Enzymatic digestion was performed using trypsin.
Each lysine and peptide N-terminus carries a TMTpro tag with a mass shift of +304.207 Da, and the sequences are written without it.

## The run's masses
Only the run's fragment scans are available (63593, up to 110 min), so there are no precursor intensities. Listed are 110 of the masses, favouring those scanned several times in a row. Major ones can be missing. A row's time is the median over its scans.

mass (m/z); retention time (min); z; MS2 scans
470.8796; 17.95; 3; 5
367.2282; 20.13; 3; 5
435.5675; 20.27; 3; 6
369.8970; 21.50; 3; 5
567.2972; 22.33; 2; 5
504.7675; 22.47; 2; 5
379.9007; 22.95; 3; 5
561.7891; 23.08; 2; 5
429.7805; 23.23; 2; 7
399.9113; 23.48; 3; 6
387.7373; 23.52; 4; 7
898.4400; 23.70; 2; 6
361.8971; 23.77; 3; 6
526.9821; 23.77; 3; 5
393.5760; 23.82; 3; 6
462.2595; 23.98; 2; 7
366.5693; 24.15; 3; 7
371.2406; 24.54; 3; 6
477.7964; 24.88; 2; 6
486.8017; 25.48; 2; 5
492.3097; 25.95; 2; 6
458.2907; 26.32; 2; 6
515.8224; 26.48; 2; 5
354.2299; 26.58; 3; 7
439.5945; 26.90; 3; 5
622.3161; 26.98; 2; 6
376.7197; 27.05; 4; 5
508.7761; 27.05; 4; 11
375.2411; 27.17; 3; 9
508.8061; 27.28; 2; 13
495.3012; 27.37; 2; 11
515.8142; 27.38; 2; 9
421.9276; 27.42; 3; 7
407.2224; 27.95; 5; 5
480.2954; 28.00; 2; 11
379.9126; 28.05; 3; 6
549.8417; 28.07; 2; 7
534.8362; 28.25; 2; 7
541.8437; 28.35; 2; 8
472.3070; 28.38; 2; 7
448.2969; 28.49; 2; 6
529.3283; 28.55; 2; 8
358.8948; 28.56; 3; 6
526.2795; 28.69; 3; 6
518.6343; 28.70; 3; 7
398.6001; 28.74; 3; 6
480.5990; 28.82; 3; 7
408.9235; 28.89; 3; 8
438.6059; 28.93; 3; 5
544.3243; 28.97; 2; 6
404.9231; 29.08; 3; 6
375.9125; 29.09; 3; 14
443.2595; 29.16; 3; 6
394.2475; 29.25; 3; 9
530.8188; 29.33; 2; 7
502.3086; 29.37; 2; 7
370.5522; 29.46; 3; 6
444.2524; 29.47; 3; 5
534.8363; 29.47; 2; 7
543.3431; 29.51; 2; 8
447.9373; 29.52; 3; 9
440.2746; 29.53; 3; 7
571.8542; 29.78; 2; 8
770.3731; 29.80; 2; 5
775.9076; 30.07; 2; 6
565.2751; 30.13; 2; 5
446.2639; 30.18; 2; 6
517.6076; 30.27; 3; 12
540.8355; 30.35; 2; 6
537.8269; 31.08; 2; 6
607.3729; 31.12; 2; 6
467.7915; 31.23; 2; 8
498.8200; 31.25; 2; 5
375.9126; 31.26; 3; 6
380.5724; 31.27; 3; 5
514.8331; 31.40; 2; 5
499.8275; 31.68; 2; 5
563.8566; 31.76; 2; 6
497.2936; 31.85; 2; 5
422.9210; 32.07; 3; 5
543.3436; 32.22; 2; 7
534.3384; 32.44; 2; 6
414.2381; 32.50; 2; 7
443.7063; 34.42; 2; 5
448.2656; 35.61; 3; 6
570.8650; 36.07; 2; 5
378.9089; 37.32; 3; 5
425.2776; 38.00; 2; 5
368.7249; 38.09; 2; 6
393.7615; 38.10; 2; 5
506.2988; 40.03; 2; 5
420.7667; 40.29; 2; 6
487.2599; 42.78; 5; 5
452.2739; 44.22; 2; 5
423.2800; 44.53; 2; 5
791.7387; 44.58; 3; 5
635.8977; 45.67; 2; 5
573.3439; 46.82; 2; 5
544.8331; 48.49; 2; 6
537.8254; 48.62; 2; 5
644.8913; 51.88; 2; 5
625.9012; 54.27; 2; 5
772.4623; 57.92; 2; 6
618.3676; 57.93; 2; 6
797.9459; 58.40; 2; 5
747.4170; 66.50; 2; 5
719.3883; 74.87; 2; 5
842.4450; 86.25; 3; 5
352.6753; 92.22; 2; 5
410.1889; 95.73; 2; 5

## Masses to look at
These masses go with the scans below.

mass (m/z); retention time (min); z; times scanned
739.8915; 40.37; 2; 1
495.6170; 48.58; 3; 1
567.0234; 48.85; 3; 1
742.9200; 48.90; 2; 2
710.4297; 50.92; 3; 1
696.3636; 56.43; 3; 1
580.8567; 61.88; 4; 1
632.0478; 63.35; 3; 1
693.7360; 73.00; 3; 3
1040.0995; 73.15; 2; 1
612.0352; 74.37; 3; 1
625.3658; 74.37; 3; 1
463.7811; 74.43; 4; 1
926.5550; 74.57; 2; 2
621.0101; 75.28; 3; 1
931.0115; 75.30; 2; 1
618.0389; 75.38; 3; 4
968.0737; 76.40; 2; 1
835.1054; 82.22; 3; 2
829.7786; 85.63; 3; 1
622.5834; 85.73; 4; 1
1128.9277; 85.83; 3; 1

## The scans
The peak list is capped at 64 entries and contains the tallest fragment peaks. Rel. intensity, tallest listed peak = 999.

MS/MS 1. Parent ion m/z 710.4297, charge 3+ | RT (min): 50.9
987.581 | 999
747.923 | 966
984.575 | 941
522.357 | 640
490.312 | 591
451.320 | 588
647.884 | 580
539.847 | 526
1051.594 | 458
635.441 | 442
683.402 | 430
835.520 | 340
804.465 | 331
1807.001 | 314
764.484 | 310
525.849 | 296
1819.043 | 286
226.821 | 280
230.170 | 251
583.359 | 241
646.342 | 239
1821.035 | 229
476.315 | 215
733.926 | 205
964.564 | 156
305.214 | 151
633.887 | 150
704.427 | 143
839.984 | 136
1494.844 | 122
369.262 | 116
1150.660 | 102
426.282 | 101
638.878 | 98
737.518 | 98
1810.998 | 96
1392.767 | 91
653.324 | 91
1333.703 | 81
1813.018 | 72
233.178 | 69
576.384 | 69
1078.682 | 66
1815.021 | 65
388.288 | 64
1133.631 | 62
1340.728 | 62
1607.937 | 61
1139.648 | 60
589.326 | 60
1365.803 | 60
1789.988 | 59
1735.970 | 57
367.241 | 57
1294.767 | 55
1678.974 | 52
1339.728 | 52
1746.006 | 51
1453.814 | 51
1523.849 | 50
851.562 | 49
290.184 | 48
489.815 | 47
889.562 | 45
Ion assignments: y1 = 451.320, y2 = 522.357, y3 = 635.441, y4 = 764.484, y5 = 835.520, y6 = 964.564, y7 = 1051.594, y8 = 1150.660, y10 = 1392.767, b1 = 737.518, b1++ = 369.262, b2 = 851.562, b2++ = 426.282, b3++ = 490.312, b4 = 1078.682, b4++ = 539.847, b5++ = 583.359, b6 = 1294.767, b6++ = 647.884, b7 = 1365.803, b7++ = 683.402, b8 = 1494.844, b8++ = 747.923, b9 = 1607.937, b9++ = 804.465, b10 = 1678.974, b10++ = 839.984, y8-NH3 = 1133.631, b6-H2O++ = 638.878, parent-H2O+++ = 704.427, whole tag = 305.214
Matches:
- KNQVSEAELAK (prob. 99%)

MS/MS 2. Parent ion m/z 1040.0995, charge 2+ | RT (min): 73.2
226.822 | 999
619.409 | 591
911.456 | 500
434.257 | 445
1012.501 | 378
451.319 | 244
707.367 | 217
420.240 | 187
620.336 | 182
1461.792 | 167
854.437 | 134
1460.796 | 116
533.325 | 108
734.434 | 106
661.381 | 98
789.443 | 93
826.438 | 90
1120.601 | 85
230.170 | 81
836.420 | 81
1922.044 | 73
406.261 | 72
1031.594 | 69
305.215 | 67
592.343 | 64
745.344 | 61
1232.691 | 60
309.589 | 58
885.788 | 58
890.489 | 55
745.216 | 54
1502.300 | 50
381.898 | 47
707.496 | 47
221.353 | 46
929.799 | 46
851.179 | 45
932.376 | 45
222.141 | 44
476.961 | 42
Ion assignments: y1 = 451.319, y3 = 619.409, y4 = 734.434, b1 = 420.240, b2 = 533.325, b3 = 661.381, b4 = 789.443, b5 = 890.489, b8 = 1232.691, b10 = 1460.796, parent-NH3++ = 1031.594, whole tag = 305.215, b10 isotope = 1461.792
Matches:
- DLQQTTQLLDPAK (prob. 99%)

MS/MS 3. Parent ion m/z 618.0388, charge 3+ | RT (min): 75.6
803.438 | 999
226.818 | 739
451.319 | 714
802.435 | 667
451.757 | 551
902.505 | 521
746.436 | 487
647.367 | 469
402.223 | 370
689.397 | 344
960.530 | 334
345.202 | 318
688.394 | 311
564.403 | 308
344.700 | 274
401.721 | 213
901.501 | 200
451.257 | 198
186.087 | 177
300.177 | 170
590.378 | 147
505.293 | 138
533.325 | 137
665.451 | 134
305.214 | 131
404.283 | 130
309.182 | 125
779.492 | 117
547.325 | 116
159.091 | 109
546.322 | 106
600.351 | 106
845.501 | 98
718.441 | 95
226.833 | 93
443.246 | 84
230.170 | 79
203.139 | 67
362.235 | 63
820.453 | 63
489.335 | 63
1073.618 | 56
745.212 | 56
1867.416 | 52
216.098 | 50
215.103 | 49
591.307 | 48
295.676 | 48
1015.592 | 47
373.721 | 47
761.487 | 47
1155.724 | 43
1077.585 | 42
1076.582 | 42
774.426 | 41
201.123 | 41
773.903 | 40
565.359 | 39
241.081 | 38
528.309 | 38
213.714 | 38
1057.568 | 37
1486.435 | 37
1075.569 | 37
Ion assignments: y1 = 451.319, y2 = 564.403, y3 = 665.451, y4 = 779.492, b1 = 404.283, b2 = 533.325, b4 = 647.367, b5 = 746.436, b6 = 845.501, b7 = 960.530, b8 = 1073.618, y4-H2O = 761.487, a5 = 718.441, whole tag = 305.214
Matches:
- VEGGVVDLNTLK (prob. 99%)

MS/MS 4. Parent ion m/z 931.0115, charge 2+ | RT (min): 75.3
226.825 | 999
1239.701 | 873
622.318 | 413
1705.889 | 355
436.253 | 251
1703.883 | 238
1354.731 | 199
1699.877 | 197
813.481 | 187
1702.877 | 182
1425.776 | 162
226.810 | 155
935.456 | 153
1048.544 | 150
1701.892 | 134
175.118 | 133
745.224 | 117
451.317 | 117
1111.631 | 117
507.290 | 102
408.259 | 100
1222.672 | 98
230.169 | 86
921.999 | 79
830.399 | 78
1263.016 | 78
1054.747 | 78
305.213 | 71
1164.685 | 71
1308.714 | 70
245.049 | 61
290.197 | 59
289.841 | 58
Ion assignments: y1 = 175.118, y7 = 813.481, y11 = 1239.701, y12 = 1354.731, y13 = 1425.776, b1 = 436.253, b2 = 507.290, b3 = 622.318, b6 = 935.456, b7 = 1048.544, y11-NH3 = 1222.672, a1 = 408.259, parent-H2O++ = 921.999, whole tag = 305.213
Matches:
- MAN[Deamidated]QANIPVITLDR (prob. 99%)

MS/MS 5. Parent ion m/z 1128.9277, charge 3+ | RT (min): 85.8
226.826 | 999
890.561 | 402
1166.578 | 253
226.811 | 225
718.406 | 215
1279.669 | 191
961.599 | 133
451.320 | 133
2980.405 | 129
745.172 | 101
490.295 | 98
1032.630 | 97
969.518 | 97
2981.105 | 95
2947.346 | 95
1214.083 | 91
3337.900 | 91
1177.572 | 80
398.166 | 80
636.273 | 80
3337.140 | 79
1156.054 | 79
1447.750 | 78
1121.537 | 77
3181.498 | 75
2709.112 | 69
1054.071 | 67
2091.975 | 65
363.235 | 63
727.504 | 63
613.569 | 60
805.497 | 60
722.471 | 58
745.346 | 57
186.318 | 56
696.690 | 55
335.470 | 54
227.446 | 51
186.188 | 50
Ion assignments: y1 = 451.320, y4 = 722.471, y6 = 890.561, y7 = 961.599, y8 = 1032.630, y16++ = 969.518, b2 = 490.295, b4 = 718.406, b7 = 1166.578, b8 = 1279.669, b10 = 1447.750, PGQD internal = 398.166
Matches:
- GQIDWFDIPAPGQDEHELAAPAASLK (prob. 90%)

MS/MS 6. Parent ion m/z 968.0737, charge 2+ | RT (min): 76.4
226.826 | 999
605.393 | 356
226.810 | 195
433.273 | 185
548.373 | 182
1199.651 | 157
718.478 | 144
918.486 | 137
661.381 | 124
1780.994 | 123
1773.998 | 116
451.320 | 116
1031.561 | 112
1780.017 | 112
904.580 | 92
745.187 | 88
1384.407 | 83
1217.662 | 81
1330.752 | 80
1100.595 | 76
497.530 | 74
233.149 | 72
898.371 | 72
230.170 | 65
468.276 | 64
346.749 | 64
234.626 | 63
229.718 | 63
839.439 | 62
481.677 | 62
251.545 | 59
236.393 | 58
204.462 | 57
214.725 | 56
Ion assignments: y1 = 451.320, y2 = 548.373, y3 = 605.393, y4 = 718.478, y6 = 904.580, b1 = 433.273, b3 = 661.381, b5 = 918.486, b6 = 1031.561, b8 = 1217.662, b9 = 1330.752, b7-H2O = 1100.595, b8-H2O = 1199.651
Matches:
- QIDQELSVLGPK (prob. 99%)

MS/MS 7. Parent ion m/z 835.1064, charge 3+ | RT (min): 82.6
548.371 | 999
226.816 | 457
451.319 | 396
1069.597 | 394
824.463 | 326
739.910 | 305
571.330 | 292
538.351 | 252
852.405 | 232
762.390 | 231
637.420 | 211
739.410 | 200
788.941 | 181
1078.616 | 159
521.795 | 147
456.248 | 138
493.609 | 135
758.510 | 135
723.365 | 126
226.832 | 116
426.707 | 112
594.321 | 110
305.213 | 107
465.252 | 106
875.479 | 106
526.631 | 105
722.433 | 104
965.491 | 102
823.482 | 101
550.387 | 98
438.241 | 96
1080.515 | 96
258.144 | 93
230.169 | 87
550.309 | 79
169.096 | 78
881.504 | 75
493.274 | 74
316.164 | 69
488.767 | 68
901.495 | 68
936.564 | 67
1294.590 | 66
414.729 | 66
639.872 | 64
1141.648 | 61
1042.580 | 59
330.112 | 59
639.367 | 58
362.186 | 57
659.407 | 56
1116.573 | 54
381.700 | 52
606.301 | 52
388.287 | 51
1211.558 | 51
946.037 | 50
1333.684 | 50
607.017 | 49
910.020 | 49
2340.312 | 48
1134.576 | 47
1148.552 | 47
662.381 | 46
Ion assignments: y1 = 451.319, y2 = 548.371, y7 = 1078.616, b3 = 594.321, b4 = 723.365, b5 = 852.405, b6 = 965.491, b7 = 1080.515, b8 = 1211.558, y3-NH3 = 659.407, b6-CH4SO = 901.495, b9-H2O = 1294.590, PAF internal = 316.164, whole tag = 305.213
Matches:
- M[Oxidation]AAEEIDMTLPAFSQPK (prob. 99%)

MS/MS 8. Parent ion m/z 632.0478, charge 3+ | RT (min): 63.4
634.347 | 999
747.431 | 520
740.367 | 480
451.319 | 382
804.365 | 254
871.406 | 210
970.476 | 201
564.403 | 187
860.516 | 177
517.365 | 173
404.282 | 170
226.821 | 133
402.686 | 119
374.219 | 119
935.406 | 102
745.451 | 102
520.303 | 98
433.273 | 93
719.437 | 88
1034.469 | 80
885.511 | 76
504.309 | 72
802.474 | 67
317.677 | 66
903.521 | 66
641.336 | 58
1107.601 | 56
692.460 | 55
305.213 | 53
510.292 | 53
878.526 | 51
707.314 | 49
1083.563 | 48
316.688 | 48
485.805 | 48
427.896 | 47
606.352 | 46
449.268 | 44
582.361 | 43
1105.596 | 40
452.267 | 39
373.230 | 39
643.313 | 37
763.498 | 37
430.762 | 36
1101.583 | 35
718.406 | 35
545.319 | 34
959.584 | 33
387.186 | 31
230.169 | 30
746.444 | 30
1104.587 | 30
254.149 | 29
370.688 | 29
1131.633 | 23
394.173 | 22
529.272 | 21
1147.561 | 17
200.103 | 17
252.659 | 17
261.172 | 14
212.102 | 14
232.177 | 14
Ion assignments: y1 = 451.319, y2 = 564.403, y3 = 692.460, y4 = 763.498, y5 = 878.526, b1 = 433.273, b2 = 504.309, b4 = 745.451, b5 = 802.474, b6 = 903.521, b8 = 1131.633, y5-H2O = 860.516, y5-H2O++ = 430.762, b6-H2O = 885.511, GTID internal = 387.186, whole tag = 305.213
Matches:
- QAQIGTIDAQIK (prob. 99%)
Likely interfering peptide: GSANILVMPNM[Oxidation]EAAR (3+, m/z 632.00): b2 = 449.268, b3 = 520.303, b4 = 634.347, y6 = 707.314, b5 = 747.431, y7 = 804.365, y8 = 935.406, b7 = 959.584, y9 = 1034.469, y10 = 1147.561

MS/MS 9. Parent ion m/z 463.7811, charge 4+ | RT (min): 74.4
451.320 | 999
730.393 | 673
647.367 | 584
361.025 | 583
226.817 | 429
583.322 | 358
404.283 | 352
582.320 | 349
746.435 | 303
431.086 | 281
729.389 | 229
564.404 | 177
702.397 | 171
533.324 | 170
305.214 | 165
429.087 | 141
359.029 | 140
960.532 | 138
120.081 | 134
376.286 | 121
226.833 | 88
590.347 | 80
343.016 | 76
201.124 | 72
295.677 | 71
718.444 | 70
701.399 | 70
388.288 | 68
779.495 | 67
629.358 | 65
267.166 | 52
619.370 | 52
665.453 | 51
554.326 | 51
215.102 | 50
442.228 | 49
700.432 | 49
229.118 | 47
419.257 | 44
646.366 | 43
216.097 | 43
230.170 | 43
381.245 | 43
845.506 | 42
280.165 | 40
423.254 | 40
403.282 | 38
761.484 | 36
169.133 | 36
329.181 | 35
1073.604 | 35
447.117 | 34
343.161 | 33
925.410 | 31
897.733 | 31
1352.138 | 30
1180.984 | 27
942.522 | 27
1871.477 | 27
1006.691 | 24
The same neutral mass as scan 3, at another charge. The peaks in common include scan 3's b4, b5, b6, b7, y1, y2, y3 and y4.
Ion assignments: y1 = 451.320, y2 = 564.404, y3 = 665.453, y4 = 779.495, b1 = 404.283, b2 = 533.324, b3 = 590.347, b4 = 647.367, b5 = 746.435, b6 = 845.506, b7 = 960.532, y4-H2O = 761.484, y4-H2O++ = 381.245, b4-H2O = 629.358, b7-H2O = 942.522, a1 = 376.286, a4 = 619.370, a5 = 718.444, LNT internal = 329.181, DLN internal = 343.161, VDLN internal = 442.228, whole tag = 305.214
Matches:
- VEGGVVDLNTLK (prob. 99%)

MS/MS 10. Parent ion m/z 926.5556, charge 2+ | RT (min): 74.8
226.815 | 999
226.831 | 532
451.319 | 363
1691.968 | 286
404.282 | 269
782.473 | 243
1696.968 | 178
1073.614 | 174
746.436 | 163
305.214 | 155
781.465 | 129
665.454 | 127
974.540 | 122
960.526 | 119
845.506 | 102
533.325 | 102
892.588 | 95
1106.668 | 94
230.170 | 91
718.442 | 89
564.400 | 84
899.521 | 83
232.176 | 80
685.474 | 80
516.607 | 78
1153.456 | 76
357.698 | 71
The same neutral mass as scan 9, at another charge and at about the same time. Recurring here: scan 9's b1, b2, b5, b6, b7, y1, y2 and y3.
Ion assignments: y1 = 451.319, y2 = 564.400, y3 = 665.454, y5 = 892.588, y7 = 1106.668, b1 = 404.282, b2 = 533.325, b5 = 746.436, b6 = 845.506, b7 = 960.526, b8 = 1073.614, a5 = 718.442, whole tag = 305.214
Matches:
- VEGGVVDLNTLK (prob. 99%)

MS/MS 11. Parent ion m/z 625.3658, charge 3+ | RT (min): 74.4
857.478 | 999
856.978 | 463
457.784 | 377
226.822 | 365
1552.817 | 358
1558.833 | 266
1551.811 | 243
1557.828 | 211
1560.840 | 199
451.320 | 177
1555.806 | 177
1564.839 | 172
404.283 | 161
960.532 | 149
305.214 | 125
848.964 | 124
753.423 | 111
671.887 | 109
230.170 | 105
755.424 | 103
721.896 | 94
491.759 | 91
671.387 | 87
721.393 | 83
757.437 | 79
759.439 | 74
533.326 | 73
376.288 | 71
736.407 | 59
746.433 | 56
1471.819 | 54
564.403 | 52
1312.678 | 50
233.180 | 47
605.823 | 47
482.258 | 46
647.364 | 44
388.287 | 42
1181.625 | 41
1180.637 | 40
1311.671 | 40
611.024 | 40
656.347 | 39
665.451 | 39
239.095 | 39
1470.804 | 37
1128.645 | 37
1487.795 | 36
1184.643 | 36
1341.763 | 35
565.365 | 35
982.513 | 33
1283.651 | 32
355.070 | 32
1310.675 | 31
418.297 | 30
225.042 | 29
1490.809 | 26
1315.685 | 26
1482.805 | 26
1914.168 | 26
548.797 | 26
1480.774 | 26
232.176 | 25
Ion assignments: y1 = 451.320, y2 = 564.403, y3 = 665.451, y7 = 1128.645, y10 = 1341.763, y10++ = 671.387, y11 = 1470.804, b1 = 404.283, b2 = 533.326, b4 = 647.364, b5 = 746.433, b7 = 982.513, b10 = 1310.675, a1 = 376.288, whole tag = 305.214, y10++ isotope = 671.887, b10 isotope = 1311.671, b10 2nd isotope = 1312.678, y11 isotope = 1471.819
Matches:
- VEGGVVDLNTLK, carrying a sodium ion in place of a proton (+21.982 Da) at an undetermined site (prob. 40%)

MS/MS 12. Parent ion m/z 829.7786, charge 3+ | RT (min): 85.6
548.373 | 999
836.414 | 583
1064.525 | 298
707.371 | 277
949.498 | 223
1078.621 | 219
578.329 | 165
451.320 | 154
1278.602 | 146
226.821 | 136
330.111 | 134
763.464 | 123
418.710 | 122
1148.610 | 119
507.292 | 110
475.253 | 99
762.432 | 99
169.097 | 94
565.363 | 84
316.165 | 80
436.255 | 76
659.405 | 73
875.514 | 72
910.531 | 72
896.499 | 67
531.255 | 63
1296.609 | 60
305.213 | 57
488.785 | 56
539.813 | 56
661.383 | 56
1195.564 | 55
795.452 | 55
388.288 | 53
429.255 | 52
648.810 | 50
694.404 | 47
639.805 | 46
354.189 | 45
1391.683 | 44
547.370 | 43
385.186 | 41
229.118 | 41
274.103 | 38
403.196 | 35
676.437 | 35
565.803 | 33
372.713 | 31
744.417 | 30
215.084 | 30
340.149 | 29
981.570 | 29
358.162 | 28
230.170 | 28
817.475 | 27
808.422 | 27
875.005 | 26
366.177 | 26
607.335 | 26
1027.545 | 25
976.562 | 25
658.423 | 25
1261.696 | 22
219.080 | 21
Compared with scan 7, the neutral mass is about 15.98 Da lighter. Recurring here: scan 7's y1, y2 and y7. Moved by the same mass: that scan's b3 to 578.329, b4 to 707.371, b5 to 836.414, b6 to 949.498, b7 to 1064.525.
Ion assignments: y1 = 451.320, y2 = 548.373, y3 = 676.437, y4 = 763.464, y5 = 910.531, y6 = 981.570, y7 = 1078.621, y7++ = 539.813, b1 = 436.255, b2 = 507.292, b3 = 578.329, b4 = 707.371, b5 = 836.414, b6 = 949.498, b7 = 1064.525, b8 = 1195.564, b9 = 1296.609, y3-H2O = 658.423, y3-NH3 = 659.405, b9-H2O = 1278.602, b10-H2O = 1391.683, a5 = 808.422, PA internal = 169.097, ID internal = 229.118, PAF internal = 316.165, EID-H2O internal = 340.149, EID internal = 358.162, PAFS internal = 403.196, PAFSQ internal = 531.255, whole tag = 305.213
Matches:
- MAAEEIDMTLPAFSQPK (prob. 99%)

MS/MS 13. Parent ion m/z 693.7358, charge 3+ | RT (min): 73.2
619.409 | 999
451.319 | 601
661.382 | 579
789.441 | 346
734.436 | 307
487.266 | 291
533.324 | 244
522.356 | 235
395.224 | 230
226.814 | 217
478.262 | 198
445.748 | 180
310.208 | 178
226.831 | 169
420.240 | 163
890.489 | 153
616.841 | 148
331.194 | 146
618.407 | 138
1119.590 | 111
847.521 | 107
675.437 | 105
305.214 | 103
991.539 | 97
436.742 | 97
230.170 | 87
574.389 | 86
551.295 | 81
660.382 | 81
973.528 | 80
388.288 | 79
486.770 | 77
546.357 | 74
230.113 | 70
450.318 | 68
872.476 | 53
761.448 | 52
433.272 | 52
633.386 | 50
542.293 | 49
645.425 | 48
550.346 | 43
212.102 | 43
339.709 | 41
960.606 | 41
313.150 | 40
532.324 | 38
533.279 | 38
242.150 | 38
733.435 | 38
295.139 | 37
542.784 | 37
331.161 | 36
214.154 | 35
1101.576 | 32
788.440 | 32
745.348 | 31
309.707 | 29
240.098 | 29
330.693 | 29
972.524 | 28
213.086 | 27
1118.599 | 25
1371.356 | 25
The same neutral mass as scan 2, in a different charge state and at about the same time. Recurring here: that scan's b1, b2, b3, b4, b5, y1, y3 and y4.
Ion assignments: y1 = 451.319, y2 = 522.356, y3 = 619.409, y3++ = 310.208, y4 = 734.436, y5 = 847.521, y6 = 960.606, b1 = 420.240, b2 = 533.324, b3 = 661.382, b4 = 789.441, b5 = 890.489, b6 = 991.539, b7 = 1119.590, b5-H2O = 872.476, b6-H2O = 973.528, b7-H2O = 1101.576, a3 = 633.386, a4 = 761.448, QT-H2O internal = 212.102, DP internal = 213.086, LQ-CO internal = 214.154, QT internal = 230.113, LQ internal = 242.150, QTT-H2O internal = 313.150, QTT internal = 331.161, whole tag = 305.214
Matches:
- DLQQTTQLLDPAK (prob. 99%)

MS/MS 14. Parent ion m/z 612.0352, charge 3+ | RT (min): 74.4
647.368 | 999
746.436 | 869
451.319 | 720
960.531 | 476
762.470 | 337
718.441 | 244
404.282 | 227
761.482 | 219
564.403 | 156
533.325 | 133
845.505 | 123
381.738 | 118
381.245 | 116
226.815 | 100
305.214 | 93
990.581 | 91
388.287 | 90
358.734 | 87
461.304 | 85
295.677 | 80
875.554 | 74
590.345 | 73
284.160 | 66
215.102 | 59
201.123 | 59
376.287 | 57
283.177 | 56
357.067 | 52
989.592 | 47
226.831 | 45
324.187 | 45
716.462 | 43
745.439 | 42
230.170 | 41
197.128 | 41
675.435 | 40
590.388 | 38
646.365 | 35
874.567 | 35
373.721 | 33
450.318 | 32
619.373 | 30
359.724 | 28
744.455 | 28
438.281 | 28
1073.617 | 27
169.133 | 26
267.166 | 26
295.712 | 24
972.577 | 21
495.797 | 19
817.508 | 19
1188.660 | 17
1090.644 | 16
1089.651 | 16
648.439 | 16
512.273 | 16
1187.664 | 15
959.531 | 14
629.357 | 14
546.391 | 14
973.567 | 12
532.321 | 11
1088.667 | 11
Against scan 3, the neutral mass is about 18.01 Da lighter. Shared peaks include scan 3's b2, b4, b5, b6, b7, b8, y1 and y2. Moved by the same mass: scan 3's y4 to 761.482.
Ion assignments: y1 = 451.319, y2 = 564.403, y4 = 761.482, y4++ = 381.245, y5 = 874.567, y6 = 989.592, y7 = 1088.667, b1 = 404.282, b2 = 533.325, b3 = 590.345, b4 = 647.368, b5 = 746.436, b6 = 845.505, b7 = 960.531, b8 = 1073.617, b9 = 1187.664, y2-H2O = 546.391, y4-NH3 = 744.455, b4-H2O = 629.357, a1 = 376.287, a4 = 619.373, a5 = 718.441, a6 = 817.508, T[Dehydrated]L-CO internal = 169.133, T[Dehydrated]L internal = 197.128, VD internal = 215.102, whole tag = 305.214, b9 isotope = 1188.660
Matches:
- VEGGVVDLNT[Dehydrated]LK (prob. 90%)

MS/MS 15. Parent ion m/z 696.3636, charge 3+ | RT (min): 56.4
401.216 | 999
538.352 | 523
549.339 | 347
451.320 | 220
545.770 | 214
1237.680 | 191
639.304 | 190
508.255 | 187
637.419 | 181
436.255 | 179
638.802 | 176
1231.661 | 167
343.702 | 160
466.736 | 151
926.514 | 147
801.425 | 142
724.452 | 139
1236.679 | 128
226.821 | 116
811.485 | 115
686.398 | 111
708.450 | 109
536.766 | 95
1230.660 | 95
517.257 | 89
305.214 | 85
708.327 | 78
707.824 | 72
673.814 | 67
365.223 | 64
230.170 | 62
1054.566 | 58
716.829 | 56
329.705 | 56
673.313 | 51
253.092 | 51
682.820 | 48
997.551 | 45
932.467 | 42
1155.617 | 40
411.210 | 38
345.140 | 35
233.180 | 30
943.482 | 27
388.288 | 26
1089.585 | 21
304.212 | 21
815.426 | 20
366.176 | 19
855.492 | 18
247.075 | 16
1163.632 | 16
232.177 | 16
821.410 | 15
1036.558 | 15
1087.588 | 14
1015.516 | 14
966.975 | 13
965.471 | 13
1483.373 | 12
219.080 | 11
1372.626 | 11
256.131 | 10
Ion assignments: y1 = 451.320, y2 = 538.352, y3 = 637.419, y4 = 724.452, y5 = 811.485, y6 = 926.514, y7 = 997.551, y8 = 1054.566, y9 = 1155.617, b1 = 436.255, b2 = 549.339, b3 = 686.398, b3++ = 343.702, b4 = 801.425, b4++ = 401.216, b5 = 932.467, b5++ = 466.736, b6++ = 517.257, b7++ = 545.770, b9++ = 638.802, y8-H2O = 1036.558, b6-H2O++ = 508.255, b7-H2O++ = 536.766, b10-H2O++ = 673.313, b11-H2O++ = 716.829, DM-CO internal = 219.080, DM internal = 247.075, HD internal = 253.092, TGAD internal = 345.140, LHD internal = 366.176, whole tag = 305.214, b9++ isotope = 639.304, b10-H2O++ isotope = 673.814
Matches:
- MLHDMTGADSSVSK (prob. 99%)

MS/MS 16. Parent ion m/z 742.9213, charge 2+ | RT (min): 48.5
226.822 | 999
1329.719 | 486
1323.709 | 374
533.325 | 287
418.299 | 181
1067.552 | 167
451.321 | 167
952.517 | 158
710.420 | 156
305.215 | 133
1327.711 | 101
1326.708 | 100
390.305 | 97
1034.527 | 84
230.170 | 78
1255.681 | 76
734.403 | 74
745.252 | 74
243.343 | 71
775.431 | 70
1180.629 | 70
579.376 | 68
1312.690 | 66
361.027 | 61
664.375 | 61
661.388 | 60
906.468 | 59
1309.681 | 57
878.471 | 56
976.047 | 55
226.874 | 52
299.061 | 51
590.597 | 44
Ion assignments: y1 = 451.321, y2 = 579.376, y3 = 710.420, y5 = 952.517, y6 = 1067.552, b1 = 418.299, b2 = 533.325, b3 = 661.388, b4 = 775.431, b5 = 906.468, b6 = 1034.527, a1 = 390.305, a5 = 878.471, parent-NH3++ = 734.403, whole tag = 305.215
Matches:
- IDQNMQK (prob. 99%)

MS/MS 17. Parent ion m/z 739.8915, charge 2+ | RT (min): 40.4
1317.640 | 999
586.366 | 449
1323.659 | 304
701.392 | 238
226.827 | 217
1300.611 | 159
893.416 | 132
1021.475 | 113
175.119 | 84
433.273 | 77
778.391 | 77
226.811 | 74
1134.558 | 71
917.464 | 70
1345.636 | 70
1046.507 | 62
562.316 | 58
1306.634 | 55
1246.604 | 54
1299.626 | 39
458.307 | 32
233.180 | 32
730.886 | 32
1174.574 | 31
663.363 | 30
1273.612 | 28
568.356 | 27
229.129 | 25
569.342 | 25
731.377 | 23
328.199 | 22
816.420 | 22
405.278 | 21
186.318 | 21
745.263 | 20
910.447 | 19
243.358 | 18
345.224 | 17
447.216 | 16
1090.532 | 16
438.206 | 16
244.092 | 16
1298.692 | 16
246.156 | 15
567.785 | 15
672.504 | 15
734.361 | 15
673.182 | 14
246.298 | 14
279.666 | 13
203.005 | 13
Ion assignments: y1 = 175.119, y2 = 246.156, y3 = 345.224, y4 = 458.307, y5 = 586.366, y6 = 701.392, y7 = 816.420, y8 = 917.464, y9 = 1046.507, b1 = 433.273, b2 = 562.316, b3 = 663.363, b4 = 778.391, b5 = 893.416, b6 = 1021.475, b7 = 1134.558, y2-NH3 = 229.129, y3-NH3 = 328.199, y5-NH3 = 569.342, a1 = 405.278, parent-H2O++ = 730.886, parent-NH3++ = 731.377, DQ internal = 244.092
Matches:
- QETDDQLVAR (prob. 99%)

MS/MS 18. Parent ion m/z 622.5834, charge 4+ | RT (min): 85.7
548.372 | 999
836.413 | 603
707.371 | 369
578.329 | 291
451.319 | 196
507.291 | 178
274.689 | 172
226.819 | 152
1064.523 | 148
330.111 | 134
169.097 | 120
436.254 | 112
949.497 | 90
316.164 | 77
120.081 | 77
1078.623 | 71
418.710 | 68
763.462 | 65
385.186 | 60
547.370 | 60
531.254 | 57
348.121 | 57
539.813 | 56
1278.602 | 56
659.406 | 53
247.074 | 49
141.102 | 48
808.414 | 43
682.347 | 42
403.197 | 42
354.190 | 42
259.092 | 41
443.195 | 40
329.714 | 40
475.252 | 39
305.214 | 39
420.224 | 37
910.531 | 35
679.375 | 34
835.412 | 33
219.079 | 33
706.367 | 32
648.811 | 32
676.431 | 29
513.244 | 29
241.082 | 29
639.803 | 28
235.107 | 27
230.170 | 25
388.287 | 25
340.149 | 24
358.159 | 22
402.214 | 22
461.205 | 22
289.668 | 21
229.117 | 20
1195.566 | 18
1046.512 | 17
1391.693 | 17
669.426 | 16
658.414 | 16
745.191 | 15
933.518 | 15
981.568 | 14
Same neutral mass as scan 12, in a different charge state and at about the same time. Recurring here: that scan's y1, y2, y3, y4, y5, y6, y7 and y7++.
Ion assignments: y1 = 451.319, y2 = 548.372, y2++ = 274.689, y3 = 676.431, y4 = 763.462, y5 = 910.531, y6 = 981.568, y7 = 1078.623, y7++ = 539.813, b1 = 436.254, b2 = 507.291, b3 = 578.329, b4 = 707.371, b5 = 836.413, b6 = 949.497, b7 = 1064.523, b8 = 1195.566, y3-NH3 = 659.406, b7-H2O = 1046.512, b9-H2O = 1278.602, b10-H2O = 1391.693, a4 = 679.375, a5 = 808.414, PA-CO internal = 141.102, PA internal = 169.097, DM-CO internal = 219.079, ID internal = 229.117, FS internal = 235.107, EE-H2O internal = 241.082, DM internal = 247.074, EE internal = 259.092, PAF internal = 316.164, DMT-H2O internal = 330.111, EID-H2O internal = 340.149, DMT internal = 348.121, EID internal = 358.159, PAFS internal = 403.197, IDMT internal = 461.205, PAFSQ internal = 531.254, imm(F) = 120.081, whole tag = 305.214
Matches:
- MAAEEIDMTLPAFSQPK (prob. 99%)

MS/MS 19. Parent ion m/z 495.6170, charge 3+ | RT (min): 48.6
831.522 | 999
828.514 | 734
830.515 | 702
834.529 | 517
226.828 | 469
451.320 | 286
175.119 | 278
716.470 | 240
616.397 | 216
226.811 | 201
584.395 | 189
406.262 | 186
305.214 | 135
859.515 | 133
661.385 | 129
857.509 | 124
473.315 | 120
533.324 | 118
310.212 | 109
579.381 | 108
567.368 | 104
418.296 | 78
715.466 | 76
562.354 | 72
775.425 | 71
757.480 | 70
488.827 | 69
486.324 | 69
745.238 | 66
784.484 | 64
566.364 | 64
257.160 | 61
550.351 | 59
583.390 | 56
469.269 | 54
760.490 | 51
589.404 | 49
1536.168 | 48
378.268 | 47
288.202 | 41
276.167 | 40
Same neutral mass as scan 16, in a different charge state and at about the same time. Recurring here: scan 16's b1, b2, b3, b4, y1 and y2.
Ion assignments: y1 = 451.320, y2 = 579.381, b1 = 418.296, b2 = 533.324, b3 = 661.385, b4 = 775.425, y2-NH3 = 562.354, whole tag = 305.214
Matches:
- IDQNMQK (prob. 90%)

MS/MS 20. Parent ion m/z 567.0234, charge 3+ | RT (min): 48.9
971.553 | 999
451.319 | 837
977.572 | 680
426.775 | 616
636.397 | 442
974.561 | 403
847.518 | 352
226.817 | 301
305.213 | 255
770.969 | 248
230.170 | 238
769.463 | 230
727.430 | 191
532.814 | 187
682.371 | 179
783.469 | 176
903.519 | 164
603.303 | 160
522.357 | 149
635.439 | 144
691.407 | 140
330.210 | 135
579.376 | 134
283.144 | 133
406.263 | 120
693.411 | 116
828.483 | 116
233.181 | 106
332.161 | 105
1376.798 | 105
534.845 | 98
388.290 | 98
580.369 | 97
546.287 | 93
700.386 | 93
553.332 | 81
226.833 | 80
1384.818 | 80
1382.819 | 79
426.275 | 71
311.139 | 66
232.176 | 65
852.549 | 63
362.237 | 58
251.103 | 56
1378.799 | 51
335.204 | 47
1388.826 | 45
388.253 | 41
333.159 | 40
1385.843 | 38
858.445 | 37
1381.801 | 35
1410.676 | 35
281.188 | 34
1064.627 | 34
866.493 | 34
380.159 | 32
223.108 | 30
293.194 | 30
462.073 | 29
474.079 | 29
Ion assignments: no ion series assigned
Matches: no reliable match

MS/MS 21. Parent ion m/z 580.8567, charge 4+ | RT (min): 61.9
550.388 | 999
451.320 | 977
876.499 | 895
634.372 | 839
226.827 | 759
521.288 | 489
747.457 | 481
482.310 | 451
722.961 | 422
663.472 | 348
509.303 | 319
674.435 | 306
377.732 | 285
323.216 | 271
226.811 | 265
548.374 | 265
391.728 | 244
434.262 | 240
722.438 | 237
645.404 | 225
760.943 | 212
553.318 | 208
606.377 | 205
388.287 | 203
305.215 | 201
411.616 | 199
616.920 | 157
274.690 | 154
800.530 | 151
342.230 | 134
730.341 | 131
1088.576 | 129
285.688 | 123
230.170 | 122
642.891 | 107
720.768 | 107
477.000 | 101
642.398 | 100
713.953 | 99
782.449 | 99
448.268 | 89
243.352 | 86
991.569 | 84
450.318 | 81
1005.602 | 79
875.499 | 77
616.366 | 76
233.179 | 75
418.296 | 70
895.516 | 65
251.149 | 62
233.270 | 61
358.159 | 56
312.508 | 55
Ion assignments: y1 = 451.320, y2 = 550.388, y3 = 663.472, y4 = 800.530, y5++ = 616.920, y5+++ = 411.616, y6++ = 674.435, y7++ = 722.961, y7+++ = 482.310, b1 = 434.262, b2 = 521.288, b3 = 634.372, b4 = 747.457, b5 = 876.499, b7 = 1088.576, b8++ = 760.943, b9+++ = 553.318, b3-H2O = 616.366, a3 = 606.377, HI internal = 251.149, PN[Deamidated]KH internal = 782.449, whole tag = 305.215
Matches:
- ESILEPN[Deamidated]KHIVK (prob. 99%)

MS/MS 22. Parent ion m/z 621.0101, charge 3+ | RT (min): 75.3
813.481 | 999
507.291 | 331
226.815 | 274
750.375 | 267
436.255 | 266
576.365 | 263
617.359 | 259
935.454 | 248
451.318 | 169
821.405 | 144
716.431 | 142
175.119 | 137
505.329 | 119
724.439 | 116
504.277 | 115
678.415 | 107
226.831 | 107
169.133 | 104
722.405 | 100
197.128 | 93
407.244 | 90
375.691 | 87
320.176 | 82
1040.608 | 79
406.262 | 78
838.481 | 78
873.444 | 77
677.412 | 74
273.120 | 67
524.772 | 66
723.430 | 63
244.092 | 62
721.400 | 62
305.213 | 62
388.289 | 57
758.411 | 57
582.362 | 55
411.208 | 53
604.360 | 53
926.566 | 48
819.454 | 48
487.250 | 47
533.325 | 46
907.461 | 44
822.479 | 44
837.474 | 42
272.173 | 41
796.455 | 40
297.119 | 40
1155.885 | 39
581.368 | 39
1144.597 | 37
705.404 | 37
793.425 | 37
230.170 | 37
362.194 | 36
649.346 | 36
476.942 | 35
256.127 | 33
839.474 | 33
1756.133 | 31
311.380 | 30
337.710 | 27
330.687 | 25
The same neutral mass as scan 4, at another charge and at about the same time. A modification may sit on another residue here, which would move the fragments between the two sites. Shared peaks include that scan's b1, b2, b6, y1 and y7.
Ion assignments: y1 = 175.119, y4 = 504.277, y5 = 617.359, y6 = 716.431, y7 = 813.481, y7++ = 407.244, y8 = 926.566, y9 = 1040.608, b1 = 436.255, b2 = 507.291, b4 = 750.375, b5 = 821.405, b6 = 935.454, y2-NH3 = 273.120, y4-NH3 = 487.250, y7-NH3 = 796.455, a6 = 907.461, PV-CO internal = 169.133, PV internal = 197.128, NQ[Deamidated] internal = 244.092, whole tag = 305.213
Matches:
- MANQ[Deamidated]ANIPVITLDR (prob. 55%)
- MAN[Deamidated]QANIPVITLDR (prob. 40%)
Localization is not certain.

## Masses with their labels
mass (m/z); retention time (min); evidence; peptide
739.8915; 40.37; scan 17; QETDDQLVAR
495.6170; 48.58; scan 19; IDQNMQK
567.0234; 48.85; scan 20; no label
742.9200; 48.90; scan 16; IDQNMQK
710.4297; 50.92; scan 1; KNQVSEAELAK
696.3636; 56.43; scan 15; MLHDMTGADSSVSK
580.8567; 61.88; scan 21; ESILEPN[Deamidated]KHIVK
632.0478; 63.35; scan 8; QAQIGTIDAQIK
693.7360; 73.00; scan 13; DLQQTTQLLDPAK
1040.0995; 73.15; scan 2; DLQQTTQLLDPAK
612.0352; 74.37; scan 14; VEGGVVDLNT[Dehydrated]LK
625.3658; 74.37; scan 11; VEGGVVDLNTLK + a sodium ion in place of a proton (+21.982 Da) (site open) (only a guess)
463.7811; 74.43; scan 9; VEGGVVDLNTLK
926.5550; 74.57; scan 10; VEGGVVDLNTLK
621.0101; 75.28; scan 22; MANQ[Deamidated]ANIPVITLDR (site uncertain)
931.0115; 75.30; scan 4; MAN[Deamidated]QANIPVITLDR
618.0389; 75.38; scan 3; VEGGVVDLNTLK
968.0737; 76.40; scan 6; QIDQELSVLGPK
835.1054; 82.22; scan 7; M[Oxidation]AAEEIDMTLPAFSQPK
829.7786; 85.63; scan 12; MAAEEIDMTLPAFSQPK
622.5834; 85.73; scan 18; MAAEEIDMTLPAFSQPK
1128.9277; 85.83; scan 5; GQIDWFDIPAPGQDEHELAAPAASLK